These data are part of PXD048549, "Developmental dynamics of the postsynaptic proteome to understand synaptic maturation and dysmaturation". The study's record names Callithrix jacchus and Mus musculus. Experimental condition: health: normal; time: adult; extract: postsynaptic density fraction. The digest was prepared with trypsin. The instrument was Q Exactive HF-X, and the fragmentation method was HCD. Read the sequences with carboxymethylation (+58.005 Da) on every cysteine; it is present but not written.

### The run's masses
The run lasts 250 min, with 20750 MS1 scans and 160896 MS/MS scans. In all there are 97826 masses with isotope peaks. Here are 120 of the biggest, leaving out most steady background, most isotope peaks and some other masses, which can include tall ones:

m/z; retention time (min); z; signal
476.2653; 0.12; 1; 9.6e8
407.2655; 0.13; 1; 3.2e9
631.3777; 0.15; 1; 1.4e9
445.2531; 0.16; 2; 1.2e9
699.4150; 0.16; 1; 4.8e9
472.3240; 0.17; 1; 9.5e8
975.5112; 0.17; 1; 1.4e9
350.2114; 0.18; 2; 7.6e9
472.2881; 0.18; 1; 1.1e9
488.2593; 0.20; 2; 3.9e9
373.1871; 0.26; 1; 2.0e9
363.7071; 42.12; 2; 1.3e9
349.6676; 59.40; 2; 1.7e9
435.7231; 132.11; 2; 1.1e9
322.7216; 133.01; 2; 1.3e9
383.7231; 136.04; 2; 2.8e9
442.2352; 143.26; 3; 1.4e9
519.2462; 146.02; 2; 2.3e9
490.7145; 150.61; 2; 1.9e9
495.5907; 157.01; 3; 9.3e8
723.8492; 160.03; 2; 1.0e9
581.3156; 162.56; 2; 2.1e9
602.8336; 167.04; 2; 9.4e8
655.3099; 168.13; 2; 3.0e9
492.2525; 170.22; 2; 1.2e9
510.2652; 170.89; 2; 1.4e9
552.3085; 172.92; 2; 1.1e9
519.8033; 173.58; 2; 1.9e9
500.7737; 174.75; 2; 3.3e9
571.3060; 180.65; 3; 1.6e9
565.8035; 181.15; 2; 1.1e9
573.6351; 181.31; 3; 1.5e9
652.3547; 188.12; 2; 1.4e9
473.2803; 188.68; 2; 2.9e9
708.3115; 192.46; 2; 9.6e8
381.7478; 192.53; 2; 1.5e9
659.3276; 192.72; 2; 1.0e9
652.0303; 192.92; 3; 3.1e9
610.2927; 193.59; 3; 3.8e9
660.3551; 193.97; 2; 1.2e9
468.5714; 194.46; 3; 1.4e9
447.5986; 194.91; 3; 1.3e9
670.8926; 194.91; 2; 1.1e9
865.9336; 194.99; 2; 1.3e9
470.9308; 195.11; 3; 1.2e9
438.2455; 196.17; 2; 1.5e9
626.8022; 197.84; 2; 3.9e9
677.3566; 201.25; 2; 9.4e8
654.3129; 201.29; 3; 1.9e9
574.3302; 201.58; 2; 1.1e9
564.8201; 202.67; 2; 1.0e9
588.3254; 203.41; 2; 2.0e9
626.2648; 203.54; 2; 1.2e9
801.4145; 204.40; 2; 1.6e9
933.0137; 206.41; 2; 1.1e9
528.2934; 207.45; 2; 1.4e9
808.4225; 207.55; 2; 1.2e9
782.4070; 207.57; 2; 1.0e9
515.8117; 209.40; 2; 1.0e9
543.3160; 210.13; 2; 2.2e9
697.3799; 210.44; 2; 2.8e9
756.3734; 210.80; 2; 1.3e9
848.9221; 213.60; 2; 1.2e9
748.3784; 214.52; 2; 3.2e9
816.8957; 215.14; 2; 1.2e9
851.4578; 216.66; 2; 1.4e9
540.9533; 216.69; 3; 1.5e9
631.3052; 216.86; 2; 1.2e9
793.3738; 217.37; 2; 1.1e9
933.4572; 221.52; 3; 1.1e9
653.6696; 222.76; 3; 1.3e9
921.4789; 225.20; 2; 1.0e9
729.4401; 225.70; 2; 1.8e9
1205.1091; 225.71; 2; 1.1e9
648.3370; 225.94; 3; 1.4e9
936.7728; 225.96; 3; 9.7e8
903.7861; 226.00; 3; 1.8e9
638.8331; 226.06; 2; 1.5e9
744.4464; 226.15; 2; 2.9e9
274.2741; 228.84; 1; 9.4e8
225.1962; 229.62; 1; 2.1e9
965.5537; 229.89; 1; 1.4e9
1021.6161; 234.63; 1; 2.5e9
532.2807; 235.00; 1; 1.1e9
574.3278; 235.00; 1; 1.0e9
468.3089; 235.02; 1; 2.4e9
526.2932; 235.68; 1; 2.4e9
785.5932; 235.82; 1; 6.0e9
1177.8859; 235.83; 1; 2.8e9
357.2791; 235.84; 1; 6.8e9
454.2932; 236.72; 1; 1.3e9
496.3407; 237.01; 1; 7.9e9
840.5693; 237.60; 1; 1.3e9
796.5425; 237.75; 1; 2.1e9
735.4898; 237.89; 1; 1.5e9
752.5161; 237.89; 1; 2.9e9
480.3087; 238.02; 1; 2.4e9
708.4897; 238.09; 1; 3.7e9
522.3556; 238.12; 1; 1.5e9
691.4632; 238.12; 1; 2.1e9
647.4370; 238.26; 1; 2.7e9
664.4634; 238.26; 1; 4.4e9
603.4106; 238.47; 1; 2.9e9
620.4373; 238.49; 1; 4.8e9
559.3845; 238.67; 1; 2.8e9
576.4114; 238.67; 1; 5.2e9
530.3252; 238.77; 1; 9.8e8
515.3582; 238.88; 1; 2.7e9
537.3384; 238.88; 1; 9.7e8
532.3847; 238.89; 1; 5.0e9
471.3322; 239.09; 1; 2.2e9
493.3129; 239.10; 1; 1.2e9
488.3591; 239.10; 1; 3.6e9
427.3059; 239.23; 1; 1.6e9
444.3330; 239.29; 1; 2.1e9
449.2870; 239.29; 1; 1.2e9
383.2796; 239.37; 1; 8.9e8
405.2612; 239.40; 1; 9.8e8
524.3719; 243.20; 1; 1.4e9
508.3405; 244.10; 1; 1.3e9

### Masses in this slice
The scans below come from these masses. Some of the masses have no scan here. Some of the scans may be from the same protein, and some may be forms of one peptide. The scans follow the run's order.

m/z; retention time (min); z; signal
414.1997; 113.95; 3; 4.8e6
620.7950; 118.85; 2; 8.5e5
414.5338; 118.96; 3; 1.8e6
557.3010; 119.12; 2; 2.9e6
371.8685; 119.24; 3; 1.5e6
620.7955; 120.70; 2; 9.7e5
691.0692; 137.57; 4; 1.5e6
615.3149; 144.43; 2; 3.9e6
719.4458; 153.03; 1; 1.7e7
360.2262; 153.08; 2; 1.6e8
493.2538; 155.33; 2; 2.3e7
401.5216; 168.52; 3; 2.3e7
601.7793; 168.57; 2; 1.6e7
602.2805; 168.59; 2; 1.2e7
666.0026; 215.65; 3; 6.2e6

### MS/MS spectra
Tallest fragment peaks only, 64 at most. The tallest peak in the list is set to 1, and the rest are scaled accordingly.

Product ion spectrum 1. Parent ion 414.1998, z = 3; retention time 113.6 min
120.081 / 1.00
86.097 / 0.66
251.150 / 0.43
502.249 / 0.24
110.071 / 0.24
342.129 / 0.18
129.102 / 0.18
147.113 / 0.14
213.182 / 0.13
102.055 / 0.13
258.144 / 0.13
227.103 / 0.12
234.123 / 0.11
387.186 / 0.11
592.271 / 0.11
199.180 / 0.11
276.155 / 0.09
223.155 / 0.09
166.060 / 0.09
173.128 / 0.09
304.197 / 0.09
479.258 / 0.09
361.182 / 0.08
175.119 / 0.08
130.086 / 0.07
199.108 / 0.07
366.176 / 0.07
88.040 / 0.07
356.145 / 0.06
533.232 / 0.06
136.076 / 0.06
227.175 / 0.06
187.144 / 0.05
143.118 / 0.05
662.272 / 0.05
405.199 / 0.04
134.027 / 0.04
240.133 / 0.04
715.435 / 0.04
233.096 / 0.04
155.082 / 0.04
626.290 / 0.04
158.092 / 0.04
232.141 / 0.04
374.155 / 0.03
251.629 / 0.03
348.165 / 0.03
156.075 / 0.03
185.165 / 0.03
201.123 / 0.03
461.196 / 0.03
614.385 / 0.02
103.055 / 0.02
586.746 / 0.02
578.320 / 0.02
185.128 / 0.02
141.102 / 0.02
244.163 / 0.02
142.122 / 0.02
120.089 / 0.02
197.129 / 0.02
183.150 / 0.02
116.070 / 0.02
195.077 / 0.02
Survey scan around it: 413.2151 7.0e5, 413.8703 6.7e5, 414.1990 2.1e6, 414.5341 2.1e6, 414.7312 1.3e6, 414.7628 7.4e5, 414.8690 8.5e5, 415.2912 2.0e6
Matched peaks: 86.097 (imm L/I) | 88.040 (imm D) | 102.055 (imm E) | 110.071 (imm H) | 120.081 (imm F) | 129.102 (y1-H2O) | 130.086 (y1-NH3) | 147.113 (y1) | 199.108 (int(PE-CO)) | 223.155 (a2) | 227.103 (int(PE)) | 251.150 (b2) | 251.629 (y4²⁺) | 258.144 (y2-H2O) | 276.155 (y2) | 342.129 (int(PED)) | 356.145 (int(PEE)) | 387.186 (y3-H2O) | 405.199 (y3) | 502.249 (y4) | 592.271 (b5)
Match: LHPEDFPEEK
How sure: high, 99%
Competing matches: nothing close
Protein: NADH dehydrogenase [ubiquinone] 1 subunit C2 (NDUFC2, F7FET4)

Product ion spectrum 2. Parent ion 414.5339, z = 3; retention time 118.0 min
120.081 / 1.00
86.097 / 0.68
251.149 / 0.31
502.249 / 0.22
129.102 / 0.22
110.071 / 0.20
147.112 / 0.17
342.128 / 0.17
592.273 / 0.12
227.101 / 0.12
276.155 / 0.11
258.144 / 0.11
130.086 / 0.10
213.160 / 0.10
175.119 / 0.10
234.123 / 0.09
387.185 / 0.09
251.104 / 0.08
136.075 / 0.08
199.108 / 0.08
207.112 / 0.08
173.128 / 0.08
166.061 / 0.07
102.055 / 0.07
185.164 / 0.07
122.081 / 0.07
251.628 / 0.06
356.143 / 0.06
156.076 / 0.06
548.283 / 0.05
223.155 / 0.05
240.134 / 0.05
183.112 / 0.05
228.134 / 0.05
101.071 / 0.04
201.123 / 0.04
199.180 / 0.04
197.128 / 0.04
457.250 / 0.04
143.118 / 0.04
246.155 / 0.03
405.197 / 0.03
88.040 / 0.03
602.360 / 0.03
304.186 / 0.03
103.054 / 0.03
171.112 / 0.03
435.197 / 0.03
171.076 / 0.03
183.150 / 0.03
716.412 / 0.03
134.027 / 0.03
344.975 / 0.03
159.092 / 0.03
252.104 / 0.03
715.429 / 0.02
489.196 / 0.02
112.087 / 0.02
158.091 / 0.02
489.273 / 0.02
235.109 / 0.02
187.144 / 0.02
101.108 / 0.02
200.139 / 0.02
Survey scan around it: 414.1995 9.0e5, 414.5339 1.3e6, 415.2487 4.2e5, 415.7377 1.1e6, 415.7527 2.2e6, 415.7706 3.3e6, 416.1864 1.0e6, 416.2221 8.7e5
Matched peaks: 86.097 (imm L/I) | 88.040 (imm D) | 101.108 (imm K) | 102.055 (imm E) | 110.071 (imm H) | 120.081 (imm F) | 129.102 (y1-H2O) | 130.086 (y1-NH3) | 147.112 (y1) | 199.108 (int(PE-CO)) | 223.155 (a2) | 227.101 (int(PE)) | 251.149 (b2) | 251.628 (y4²⁺) | 258.144 (y2-H2O) | 276.155 (y2) | 342.128 (int(PED)) | 356.143 (int(PEE)) | 387.185 (y3-H2O) | 405.197 (y3) | 489.196 (int(PEDF)) | 502.249 (y4) | 592.273 (b5)
Match: LHPEDFPEEK as its M+1 isotope
How sure: high, 99%
Competing matches: nothing close
Protein: NADH dehydrogenase [ubiquinone] 1 subunit C2 (NDUFC2, F7FET4)

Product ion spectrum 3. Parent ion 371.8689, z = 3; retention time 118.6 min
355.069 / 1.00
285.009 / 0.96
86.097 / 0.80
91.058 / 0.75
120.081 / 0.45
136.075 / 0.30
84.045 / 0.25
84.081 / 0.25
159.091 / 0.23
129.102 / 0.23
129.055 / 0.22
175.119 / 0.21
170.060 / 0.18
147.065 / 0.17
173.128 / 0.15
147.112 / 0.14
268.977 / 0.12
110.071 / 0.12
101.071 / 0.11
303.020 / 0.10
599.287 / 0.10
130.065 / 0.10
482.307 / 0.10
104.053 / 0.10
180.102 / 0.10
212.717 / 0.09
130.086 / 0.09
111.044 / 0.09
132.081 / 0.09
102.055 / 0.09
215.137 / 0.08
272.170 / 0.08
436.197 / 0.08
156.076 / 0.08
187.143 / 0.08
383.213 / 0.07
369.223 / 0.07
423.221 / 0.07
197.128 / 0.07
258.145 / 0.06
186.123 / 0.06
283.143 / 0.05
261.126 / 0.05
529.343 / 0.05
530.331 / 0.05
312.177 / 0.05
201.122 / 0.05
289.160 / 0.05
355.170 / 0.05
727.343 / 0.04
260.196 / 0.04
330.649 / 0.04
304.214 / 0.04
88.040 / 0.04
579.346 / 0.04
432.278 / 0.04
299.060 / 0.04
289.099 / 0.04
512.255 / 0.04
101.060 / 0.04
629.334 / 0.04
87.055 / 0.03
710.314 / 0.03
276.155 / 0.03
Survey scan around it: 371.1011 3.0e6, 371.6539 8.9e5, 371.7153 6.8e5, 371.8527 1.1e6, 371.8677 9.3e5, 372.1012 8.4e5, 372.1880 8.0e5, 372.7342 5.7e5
Matched peaks: 84.045 (imm E-H2O) | 84.081 (imm K-NH3) | 86.097 (imm L/I) | 101.071 (imm Q) | 102.055 (imm E) | 120.081 (imm F) | 129.102 (y1-H2O) | 130.086 (y1-NH3) | 136.075 (imm Y) | 147.112 (y1) | 258.145 (y2-H2O) | 276.155 (y2) | 423.221 (y3)
Match: KTYGQLFEK
How sure: fairly high, 85%
Competing matches: something unlisted, very low, 15%
Protein: NADH dehydrogenase [ubiquinone] 1 subunit C2 (NDUFC2, F7FET4)

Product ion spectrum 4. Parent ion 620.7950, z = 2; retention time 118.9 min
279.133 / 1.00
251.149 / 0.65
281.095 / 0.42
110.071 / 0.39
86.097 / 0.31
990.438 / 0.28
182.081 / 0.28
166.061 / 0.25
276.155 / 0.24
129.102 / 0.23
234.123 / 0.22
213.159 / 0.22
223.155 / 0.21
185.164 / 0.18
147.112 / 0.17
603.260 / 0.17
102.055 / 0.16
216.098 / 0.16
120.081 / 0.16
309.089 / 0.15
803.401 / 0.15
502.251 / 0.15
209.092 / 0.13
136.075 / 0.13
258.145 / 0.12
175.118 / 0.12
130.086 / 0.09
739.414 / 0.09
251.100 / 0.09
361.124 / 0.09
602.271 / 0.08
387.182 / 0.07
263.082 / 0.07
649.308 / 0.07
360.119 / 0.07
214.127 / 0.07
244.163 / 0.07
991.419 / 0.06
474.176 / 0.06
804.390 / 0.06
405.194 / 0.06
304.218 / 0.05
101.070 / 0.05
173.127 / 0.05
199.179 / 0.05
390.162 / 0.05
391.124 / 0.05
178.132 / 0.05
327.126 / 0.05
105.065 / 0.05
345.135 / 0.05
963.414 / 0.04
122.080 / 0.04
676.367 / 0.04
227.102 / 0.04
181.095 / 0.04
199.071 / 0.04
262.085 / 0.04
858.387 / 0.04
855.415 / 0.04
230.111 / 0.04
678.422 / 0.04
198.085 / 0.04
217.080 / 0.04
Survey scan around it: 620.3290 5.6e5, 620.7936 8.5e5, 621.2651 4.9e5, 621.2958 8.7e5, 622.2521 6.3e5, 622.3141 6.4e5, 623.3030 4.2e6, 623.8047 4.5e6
The same neutral mass as scan 1, at another charge, but 5 min later. Recurring here: scan 1's b2, y1, y2, y3 and y4.
Matched peaks: 86.097 (imm L/I) | 102.055 (imm E) | 110.071 (imm H) | 120.081 (imm F) | 129.102 (y1-H2O) | 130.086 (y1-NH3) | 147.112 (y1) | 223.155 (a2) | 251.149 (b2) | 258.145 (y2-H2O) | 276.155 (y2) | 387.182 (y3-H2O) | 405.194 (y3) | 502.251 (y4) | 990.438 (y8)
Match: LHPEDFPEEK
How sure: high, 99%
Competing matches: nothing close
Protein: NADH dehydrogenase [ubiquinone] 1 subunit C2 (NDUFC2, F7FET4)

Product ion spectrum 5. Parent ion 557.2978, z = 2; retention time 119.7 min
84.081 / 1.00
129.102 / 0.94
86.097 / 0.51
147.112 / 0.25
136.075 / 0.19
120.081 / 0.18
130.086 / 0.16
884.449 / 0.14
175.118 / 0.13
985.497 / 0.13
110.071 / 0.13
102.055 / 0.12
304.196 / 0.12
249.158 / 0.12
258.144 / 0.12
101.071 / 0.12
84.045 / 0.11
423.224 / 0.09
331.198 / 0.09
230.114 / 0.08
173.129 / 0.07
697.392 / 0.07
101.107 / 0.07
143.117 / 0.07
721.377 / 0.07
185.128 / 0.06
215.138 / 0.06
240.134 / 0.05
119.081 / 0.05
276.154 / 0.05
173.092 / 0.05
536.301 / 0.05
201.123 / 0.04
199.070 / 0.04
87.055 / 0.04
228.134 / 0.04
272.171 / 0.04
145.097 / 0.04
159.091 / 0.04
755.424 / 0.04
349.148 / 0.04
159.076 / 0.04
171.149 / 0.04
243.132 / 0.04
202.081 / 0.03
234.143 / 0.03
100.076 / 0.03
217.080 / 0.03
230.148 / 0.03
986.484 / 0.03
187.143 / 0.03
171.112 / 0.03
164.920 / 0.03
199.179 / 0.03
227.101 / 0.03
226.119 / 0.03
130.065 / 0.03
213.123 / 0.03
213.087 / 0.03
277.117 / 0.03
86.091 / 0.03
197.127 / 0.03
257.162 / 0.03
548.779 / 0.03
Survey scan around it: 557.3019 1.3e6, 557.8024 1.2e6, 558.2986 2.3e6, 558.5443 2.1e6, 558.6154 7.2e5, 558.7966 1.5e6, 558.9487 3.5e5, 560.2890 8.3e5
Same neutral mass as scan 3, in a different charge state. Shared peaks include that scan's y1, y2 and y3.
Matched peaks: 84.045 (imm E-H2O) | 84.081 (imm K-NH3) | 86.097 (imm L/I) | 101.071 (imm Q) | 101.107 (a1) | 102.055 (imm E) | 120.081 (imm F) | 129.102 (y1-H2O) | 130.086 (y1-NH3) | 136.075 (imm Y) | 147.112 (y1) | 213.123 (b2-NH3) | 230.148 (b2) | 258.144 (y2-H2O) | 276.154 (y2) | 349.148 (int(YGQ)) | 423.224 (y3) | 536.301 (y4) | 548.779 (p-NH3²⁺) | 721.377 (y6) | 884.449 (y7) | 985.497 (y8)
Match: KTYGQLFEK
How sure: fairly high, 90%
Competing matches: nothing close
Protein: NADH dehydrogenase [ubiquinone] 1 subunit C2 (NDUFC2, F7FET4)

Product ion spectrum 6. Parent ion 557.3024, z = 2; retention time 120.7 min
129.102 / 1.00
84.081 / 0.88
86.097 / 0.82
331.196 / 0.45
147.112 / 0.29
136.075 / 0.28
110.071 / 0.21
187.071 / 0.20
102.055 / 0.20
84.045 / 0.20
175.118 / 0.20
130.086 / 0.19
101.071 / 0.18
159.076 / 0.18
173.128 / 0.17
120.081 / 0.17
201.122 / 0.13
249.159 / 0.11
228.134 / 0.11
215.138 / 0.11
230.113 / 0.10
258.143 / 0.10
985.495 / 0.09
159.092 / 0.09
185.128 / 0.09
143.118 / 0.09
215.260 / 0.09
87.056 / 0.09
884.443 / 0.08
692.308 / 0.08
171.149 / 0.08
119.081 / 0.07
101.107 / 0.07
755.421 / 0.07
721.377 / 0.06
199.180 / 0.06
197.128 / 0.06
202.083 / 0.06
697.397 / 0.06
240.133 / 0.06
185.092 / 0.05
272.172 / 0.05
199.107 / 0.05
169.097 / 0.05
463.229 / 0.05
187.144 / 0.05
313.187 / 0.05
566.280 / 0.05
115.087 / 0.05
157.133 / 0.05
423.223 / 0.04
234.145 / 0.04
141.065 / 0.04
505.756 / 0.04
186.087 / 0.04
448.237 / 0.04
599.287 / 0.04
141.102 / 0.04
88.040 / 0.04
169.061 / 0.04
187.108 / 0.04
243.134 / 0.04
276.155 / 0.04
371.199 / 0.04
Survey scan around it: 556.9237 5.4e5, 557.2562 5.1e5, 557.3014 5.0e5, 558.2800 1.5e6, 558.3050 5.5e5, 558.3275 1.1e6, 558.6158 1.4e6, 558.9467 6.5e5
Same neutral mass as scan 3, at another charge, but 2 min later. Recurring here: that scan's y1, y2 and y3.
Matched peaks: 84.045 (imm E-H2O) | 84.081 (imm K-NH3) | 86.097 (imm L/I) | 101.071 (imm Q) | 101.107 (a1) | 102.055 (imm E) | 120.081 (imm F) | 129.102 (y1-H2O) | 130.086 (y1-NH3) | 136.075 (imm Y) | 147.112 (y1) | 258.143 (y2-H2O) | 276.155 (y2) | 423.223 (y3) | 721.377 (y6) | 884.443 (y7) | 985.495 (y8)
Match: KTYGQLFEK
How sure: high, 99%
Competing matches: nothing close
Protein: NADH dehydrogenase [ubiquinone] 1 subunit C2 (NDUFC2, F7FET4)

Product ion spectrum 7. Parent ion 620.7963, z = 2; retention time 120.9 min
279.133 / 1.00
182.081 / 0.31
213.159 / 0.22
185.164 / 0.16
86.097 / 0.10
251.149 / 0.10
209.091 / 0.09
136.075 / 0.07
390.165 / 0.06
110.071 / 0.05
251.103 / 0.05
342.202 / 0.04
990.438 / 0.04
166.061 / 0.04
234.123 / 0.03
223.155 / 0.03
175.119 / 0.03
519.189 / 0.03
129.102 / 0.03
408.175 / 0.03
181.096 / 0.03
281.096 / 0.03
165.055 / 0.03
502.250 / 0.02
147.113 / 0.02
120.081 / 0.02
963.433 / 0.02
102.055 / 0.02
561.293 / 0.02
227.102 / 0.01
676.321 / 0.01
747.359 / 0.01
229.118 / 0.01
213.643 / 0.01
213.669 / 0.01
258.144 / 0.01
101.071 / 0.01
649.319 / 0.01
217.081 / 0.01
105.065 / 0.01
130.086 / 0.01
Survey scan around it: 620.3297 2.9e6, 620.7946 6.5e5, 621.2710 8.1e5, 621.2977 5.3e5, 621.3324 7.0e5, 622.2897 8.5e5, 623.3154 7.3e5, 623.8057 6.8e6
The same neutral mass as scan 1, in a different charge state, but 7 min later. Recurring here: that scan's b2, y1 and y4.
Matched peaks: 86.097 (imm L/I) | 102.055 (imm E) | 110.071 (imm H) | 120.081 (imm F) | 129.102 (y1-H2O) | 130.086 (y1-NH3) | 147.113 (y1) | 223.155 (a2) | 251.149 (b2) | 258.144 (y2-H2O) | 502.250 (y4) | 649.319 (y5) | 990.438 (y8)
Match: LHPEDFPEEK
How sure: fairly high, 90%
Competing matches: nothing close
Protein: NADH dehydrogenase [ubiquinone] 1 subunit C2 (NDUFC2, F7FET4)

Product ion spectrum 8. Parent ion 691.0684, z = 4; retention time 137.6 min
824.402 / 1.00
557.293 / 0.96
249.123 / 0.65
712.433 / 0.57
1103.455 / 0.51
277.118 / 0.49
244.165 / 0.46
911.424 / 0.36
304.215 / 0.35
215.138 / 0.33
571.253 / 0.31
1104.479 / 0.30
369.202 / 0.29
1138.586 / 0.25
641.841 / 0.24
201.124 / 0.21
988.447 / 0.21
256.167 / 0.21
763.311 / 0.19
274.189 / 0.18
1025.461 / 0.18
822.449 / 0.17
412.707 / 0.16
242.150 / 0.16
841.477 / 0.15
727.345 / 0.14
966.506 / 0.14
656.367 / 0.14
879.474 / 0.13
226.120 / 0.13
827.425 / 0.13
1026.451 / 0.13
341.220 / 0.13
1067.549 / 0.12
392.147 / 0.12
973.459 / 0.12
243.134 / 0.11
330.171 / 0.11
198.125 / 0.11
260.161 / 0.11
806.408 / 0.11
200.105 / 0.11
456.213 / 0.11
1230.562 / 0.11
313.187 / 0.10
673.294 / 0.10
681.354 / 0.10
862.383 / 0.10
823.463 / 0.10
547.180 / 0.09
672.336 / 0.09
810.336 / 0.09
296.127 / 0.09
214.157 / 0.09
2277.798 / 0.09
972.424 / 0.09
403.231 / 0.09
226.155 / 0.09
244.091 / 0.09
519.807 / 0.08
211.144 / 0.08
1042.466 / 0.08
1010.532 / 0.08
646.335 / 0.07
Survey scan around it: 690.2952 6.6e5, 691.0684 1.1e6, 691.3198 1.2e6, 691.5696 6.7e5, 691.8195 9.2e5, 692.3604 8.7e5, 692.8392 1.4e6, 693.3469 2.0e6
Matched peaks: 215.138 (b2) | 369.202 (y3) | 412.707 (y8²⁺) | 456.213 (y9²⁺) | 571.253 (y5) | 672.336 (b14-H2O²⁺) | 727.345 (y7) | 824.402 (y8) | 911.424 (y9) | 973.459 (b10) | 1042.466 (b11-H2O) | 1230.562 (b13-H2O)
Match: TITSAHSSSTSTSLESDSASPGVSDHGR
How sure: fairly high, 90%
Competing matches: nothing close
Protein: Brefeldin A-inhibited guanine nucleotide-exchange protein 3 (KIAA1244, U3CU22)

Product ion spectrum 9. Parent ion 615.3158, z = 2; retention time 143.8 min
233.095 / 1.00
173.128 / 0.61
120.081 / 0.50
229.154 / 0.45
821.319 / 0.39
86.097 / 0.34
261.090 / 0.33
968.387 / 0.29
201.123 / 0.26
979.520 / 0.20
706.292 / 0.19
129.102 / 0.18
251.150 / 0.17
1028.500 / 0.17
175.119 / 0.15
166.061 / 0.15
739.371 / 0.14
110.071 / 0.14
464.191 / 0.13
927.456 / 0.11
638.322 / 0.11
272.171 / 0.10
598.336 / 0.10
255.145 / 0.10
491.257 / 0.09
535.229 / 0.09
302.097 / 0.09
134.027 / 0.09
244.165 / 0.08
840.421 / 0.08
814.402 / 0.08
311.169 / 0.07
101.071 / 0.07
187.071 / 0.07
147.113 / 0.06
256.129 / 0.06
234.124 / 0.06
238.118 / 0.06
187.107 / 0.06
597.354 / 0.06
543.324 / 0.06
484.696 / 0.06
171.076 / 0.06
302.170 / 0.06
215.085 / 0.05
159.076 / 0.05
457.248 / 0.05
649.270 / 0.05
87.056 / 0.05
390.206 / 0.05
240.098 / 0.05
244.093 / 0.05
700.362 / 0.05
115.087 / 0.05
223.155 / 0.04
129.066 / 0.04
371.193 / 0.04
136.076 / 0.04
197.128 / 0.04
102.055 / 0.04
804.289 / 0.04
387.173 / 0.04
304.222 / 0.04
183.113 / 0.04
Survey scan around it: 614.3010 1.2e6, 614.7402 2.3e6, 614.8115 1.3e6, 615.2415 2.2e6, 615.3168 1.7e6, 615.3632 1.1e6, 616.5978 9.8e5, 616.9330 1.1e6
Matched peaks: none
Match: no confident match

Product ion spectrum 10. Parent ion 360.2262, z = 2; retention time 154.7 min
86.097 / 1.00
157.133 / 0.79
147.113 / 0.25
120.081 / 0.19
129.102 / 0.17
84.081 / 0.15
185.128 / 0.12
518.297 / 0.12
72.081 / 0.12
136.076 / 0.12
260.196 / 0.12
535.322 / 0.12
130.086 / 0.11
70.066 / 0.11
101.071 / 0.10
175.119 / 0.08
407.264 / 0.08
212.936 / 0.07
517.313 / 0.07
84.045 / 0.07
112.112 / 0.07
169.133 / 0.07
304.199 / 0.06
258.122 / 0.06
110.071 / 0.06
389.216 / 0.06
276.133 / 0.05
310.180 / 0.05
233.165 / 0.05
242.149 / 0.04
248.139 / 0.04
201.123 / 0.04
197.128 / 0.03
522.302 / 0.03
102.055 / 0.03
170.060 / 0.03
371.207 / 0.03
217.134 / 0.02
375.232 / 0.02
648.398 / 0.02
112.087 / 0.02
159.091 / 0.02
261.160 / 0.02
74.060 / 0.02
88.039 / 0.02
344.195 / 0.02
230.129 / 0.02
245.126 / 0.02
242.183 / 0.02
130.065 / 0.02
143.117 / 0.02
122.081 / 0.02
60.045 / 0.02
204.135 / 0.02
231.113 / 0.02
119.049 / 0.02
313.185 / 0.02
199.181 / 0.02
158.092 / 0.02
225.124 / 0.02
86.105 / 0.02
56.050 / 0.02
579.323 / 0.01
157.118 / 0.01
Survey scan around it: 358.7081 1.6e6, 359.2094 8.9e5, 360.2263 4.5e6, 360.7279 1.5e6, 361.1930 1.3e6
Matched peaks: 84.081 (imm K-NH3) | 86.097 (imm L/I) | 120.081 (imm F) | 129.102 (y1-H2O) | 130.086 (y1-NH3) | 147.113 (y1) | 157.133 (a2) | 185.128 (b2) | 233.165 (int(FL-CO)) | 242.149 (b3) | 242.183 (y2-H2O) | 260.196 (y2) | 261.160 (int(FL)) | 276.133 (int(GAF)) | 313.185 (b4) | 389.216 (int(IGAF)) | 407.264 (y3) | 518.297 (y5-NH3) | 535.322 (y5)
Match: AIGAFLK
How sure: high, 99%
Competing matches: nothing close
Protein: 4'-phosphopantetheine phosphatase (PANK4, U3DPG0)

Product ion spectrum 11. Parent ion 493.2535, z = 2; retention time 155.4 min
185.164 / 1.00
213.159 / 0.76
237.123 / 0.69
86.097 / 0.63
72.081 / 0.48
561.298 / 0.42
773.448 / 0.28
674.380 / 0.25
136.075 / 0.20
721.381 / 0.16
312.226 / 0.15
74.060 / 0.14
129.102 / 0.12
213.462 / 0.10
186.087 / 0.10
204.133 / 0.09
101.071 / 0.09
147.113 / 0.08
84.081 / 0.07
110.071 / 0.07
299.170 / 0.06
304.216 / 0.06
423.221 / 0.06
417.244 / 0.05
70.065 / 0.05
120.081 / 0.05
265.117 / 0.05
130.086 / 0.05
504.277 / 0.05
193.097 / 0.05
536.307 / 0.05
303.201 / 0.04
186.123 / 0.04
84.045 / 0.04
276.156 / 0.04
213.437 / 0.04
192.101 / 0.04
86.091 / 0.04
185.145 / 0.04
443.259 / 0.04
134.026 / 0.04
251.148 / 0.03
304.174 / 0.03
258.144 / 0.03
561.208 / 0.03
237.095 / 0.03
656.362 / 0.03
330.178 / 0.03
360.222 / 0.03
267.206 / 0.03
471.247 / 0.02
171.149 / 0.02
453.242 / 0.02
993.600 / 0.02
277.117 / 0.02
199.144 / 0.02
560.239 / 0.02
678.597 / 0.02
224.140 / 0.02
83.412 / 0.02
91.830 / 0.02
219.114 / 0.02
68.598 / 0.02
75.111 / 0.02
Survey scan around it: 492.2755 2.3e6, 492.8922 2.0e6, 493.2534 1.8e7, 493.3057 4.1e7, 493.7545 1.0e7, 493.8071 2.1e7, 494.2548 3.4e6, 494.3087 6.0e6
Compared with scan 5, this peptide measures about 128.09 Da lighter. Shared peaks include that scan's y1, y2, y3, y4 and y6.
Matched peaks: 74.060 (a1) | 84.045 (imm E-H2O) | 84.081 (imm K-NH3) | 86.097 (imm L/I) | 101.071 (imm Q) | 120.081 (imm F) | 129.102 (y1-H2O) | 130.086 (y1-NH3) | 136.075 (imm Y) | 147.113 (y1) | 237.123 (a2) | 258.144 (y2-H2O) | 265.117 (b2) | 276.156 (y2) | 299.170 (int(GQL)) | 423.221 (y3) | 536.307 (y4) | 721.381 (y6)
Match: TYGQLFEK
How sure: high, 99%
Competing matches: nothing close
Protein: NADH dehydrogenase [ubiquinone] 1 subunit C2 (NDUFC2, F7FET4)
Probable co-eluting peptide: LVVLGSGGVGK (2+), giving 204.133 (y2) | 213.159 (b2) | 303.201 (y3) | 312.226 (b3) | 360.222 (y4) | 417.244 (y5) | 504.277 (y6) | 561.298 (y7) | 674.380 (y8) | 773.448 (y9)

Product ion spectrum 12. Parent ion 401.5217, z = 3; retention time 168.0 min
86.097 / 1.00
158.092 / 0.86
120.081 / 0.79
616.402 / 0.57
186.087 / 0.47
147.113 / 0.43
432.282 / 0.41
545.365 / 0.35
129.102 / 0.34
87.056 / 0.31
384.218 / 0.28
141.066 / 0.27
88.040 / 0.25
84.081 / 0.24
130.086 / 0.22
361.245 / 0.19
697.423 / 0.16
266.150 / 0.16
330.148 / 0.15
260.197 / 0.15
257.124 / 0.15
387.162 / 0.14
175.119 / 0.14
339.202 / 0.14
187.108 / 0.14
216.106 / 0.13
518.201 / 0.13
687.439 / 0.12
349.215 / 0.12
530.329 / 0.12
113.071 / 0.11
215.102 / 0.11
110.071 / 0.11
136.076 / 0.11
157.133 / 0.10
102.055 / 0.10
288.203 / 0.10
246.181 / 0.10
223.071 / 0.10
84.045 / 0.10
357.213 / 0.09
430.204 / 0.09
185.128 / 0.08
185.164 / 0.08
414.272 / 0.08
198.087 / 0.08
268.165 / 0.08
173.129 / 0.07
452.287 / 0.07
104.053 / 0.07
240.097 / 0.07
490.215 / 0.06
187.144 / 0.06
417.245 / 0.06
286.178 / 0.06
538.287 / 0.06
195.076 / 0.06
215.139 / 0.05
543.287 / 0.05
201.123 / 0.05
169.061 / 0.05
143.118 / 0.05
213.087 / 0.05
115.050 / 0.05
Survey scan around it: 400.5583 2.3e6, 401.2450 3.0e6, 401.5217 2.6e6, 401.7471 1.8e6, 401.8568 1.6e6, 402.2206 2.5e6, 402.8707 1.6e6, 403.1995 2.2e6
Matched peaks: 84.045 (imm E-H2O) | 84.081 (imm K-NH3) | 88.040 (a1) | 102.055 (imm E) | 104.053 (imm M) | 120.081 (imm F) | 129.102 (y1-H2O) | 130.086 (y1-NH3) | 136.076 (imm Y) | 147.113 (y1) | 246.181 (y2) | 387.162 (b3) | 518.201 (b4) | 538.287 (y4)
Match: DRDMFEYVK
How sure: high, 99%
Competing matches: nothing close
Protein: NADH dehydrogenase [ubiquinone] 1 subunit C2 (NDUFC2, F7FET4)

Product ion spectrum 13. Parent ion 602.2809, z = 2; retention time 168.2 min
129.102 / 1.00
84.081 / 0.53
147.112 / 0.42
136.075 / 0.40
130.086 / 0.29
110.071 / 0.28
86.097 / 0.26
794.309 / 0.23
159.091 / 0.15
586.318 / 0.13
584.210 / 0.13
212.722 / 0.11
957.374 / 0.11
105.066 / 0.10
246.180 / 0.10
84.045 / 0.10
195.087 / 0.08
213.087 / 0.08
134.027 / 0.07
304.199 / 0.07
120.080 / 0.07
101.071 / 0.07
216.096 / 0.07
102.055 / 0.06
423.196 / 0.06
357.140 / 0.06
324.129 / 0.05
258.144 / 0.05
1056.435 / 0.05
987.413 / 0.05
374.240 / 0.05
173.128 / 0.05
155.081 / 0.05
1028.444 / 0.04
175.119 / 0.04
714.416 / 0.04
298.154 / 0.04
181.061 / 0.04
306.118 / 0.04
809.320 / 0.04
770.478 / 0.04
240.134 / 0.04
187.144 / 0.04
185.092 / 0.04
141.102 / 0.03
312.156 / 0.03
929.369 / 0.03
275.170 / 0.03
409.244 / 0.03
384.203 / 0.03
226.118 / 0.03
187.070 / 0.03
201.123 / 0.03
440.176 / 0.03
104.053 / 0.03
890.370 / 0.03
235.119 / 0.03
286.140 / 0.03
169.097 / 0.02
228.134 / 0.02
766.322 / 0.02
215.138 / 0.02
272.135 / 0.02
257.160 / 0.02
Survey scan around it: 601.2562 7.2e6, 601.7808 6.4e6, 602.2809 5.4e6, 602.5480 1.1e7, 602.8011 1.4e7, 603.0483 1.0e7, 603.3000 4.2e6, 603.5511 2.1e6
Matched peaks: 84.045 (imm E-H2O) | 84.081 (imm K-NH3) | 102.055 (imm E) | 104.053 (imm M) | 120.080 (imm F) | 129.102 (y1-H2O) | 130.086 (y1-NH3) | 136.075 (imm Y) | 147.112 (y1) | 246.180 (y2) | 272.135 (b2) | 324.129 (b5-H2O²⁺) | 409.244 (y3) | 794.309 (b6) | 957.374 (b7) | 1028.444 (a8) | 1056.435 (b8)
Match: DRDMFEYVK as its M+1 isotope
How sure: fairly high, 95%
Competing matches: nothing close
Protein: NADH dehydrogenase [ubiquinone] 1 subunit C2 (NDUFC2, F7FET4)

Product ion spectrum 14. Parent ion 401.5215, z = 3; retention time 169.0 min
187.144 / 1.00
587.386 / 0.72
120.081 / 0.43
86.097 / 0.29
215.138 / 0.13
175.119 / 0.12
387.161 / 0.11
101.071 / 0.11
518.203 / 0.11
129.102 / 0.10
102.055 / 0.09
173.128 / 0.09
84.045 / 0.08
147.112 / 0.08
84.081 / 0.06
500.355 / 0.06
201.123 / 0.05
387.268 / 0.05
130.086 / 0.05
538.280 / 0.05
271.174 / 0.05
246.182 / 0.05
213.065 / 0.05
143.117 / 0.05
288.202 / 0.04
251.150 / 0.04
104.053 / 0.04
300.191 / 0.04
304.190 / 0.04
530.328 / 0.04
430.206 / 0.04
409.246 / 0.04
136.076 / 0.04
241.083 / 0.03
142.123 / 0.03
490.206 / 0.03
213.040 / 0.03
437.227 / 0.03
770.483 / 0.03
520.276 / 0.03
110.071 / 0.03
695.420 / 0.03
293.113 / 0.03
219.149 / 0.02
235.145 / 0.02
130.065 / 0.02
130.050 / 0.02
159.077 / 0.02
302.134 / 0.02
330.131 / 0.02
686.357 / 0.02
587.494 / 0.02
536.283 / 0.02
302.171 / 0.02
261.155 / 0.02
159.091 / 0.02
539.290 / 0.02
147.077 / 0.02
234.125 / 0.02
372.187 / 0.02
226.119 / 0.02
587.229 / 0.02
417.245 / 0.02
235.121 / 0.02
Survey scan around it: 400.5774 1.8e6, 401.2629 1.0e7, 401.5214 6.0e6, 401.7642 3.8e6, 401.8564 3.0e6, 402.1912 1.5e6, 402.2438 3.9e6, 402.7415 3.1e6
The same precursor as scan 12. Shared peaks include that scan's b3, b4, y1, y2 and y4.
Matched peaks: 84.045 (imm E-H2O) | 84.081 (imm K-NH3) | 102.055 (imm E) | 104.053 (imm M) | 120.081 (imm F) | 129.102 (y1-H2O) | 130.086 (y1-NH3) | 136.076 (imm Y) | 147.112 (y1) | 246.182 (y2) | 387.161 (b3) | 409.246 (y3) | 490.206 (a4) | 518.203 (b4) | 520.276 (y4-H2O) | 538.280 (y4)
Match: DRDMFEYVK
How sure: high, 99%
Competing matches: nothing close
Protein: NADH dehydrogenase [ubiquinone] 1 subunit C2 (NDUFC2, F7FET4)

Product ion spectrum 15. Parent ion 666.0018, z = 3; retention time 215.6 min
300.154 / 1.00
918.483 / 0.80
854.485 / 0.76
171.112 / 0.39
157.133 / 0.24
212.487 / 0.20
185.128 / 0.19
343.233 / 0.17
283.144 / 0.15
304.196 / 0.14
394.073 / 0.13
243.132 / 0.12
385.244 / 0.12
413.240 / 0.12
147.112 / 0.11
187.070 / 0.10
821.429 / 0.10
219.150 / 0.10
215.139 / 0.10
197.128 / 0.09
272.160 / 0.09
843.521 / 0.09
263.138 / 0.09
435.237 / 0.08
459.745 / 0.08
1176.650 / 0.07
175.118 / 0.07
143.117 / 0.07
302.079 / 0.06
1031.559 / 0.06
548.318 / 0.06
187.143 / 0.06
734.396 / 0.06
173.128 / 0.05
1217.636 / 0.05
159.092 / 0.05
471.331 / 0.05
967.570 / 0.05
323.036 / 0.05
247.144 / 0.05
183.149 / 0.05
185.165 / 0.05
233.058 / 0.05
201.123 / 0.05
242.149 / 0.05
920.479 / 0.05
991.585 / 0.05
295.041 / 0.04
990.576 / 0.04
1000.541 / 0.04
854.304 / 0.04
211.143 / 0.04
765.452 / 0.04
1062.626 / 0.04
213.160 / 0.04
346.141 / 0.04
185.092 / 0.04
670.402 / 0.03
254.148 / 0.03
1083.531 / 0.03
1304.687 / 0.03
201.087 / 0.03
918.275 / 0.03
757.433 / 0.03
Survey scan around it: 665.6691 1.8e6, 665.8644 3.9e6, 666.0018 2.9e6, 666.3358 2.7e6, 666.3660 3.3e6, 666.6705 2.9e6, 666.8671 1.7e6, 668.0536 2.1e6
Matched peaks: 147.112 (y1) | 157.133 (a2) | 185.128 (b2) | 343.233 (y3) | 346.141 (b3) | 471.331 (y4) | 843.521 (y8) | 1176.650 (y11)
Match: LACCALQDAFSATLKPVK as its M+1 isotope
How sure: medium, 75%
Competing matches: something unlisted, very low, 25%
Protein: Brefeldin A-inhibited guanine nucleotide-exchange protein 3 (KIAA1244, U3CU22), if the peptide is right

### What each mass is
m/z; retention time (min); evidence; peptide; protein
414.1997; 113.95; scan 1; LHPEDFPEEK; NDUFC2
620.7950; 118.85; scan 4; LHPEDFPEEK; NDUFC2
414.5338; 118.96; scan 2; LHPEDFPEEK as its M+1 isotope; NDUFC2
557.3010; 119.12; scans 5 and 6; KTYGQLFEK; NDUFC2
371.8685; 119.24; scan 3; KTYGQLFEK; NDUFC2
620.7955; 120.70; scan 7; LHPEDFPEEK; NDUFC2
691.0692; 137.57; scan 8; TITSAHSSSTSTSLESDSASPGVSDHGR; Brefeldin A-inhibited guanine nucleotide-exchange protein 3 (U3CU22)
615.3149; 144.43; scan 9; unknown; -
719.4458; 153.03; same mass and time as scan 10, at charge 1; AIGAFLK; PANK4
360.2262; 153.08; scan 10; AIGAFLK; PANK4
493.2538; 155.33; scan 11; TYGQLFEK; NDUFC2
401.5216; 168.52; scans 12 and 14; DRDMFEYVK; NDUFC2
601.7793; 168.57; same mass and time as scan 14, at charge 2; DRDMFEYVK; NDUFC2
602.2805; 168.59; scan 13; DRDMFEYVK as its M+1 isotope; NDUFC2
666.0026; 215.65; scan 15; LACCALQDAFSATLKPVK as its M+1 isotope (uncertain); Brefeldin A-inhibited guanine nucleotide-exchange protein 3 (U3CU22), if the peptide is right

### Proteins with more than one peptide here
- Scans 1, 2, 3, 4, 5, 6, 7, 11, 12, 13 and 14: 4 peptides of NADH dehydrogenase [ubiquinone] 1 subunit C2 (NDUFC2, F7FET4). These scans cover residues 87-105 and 108-116 of its 121 residues.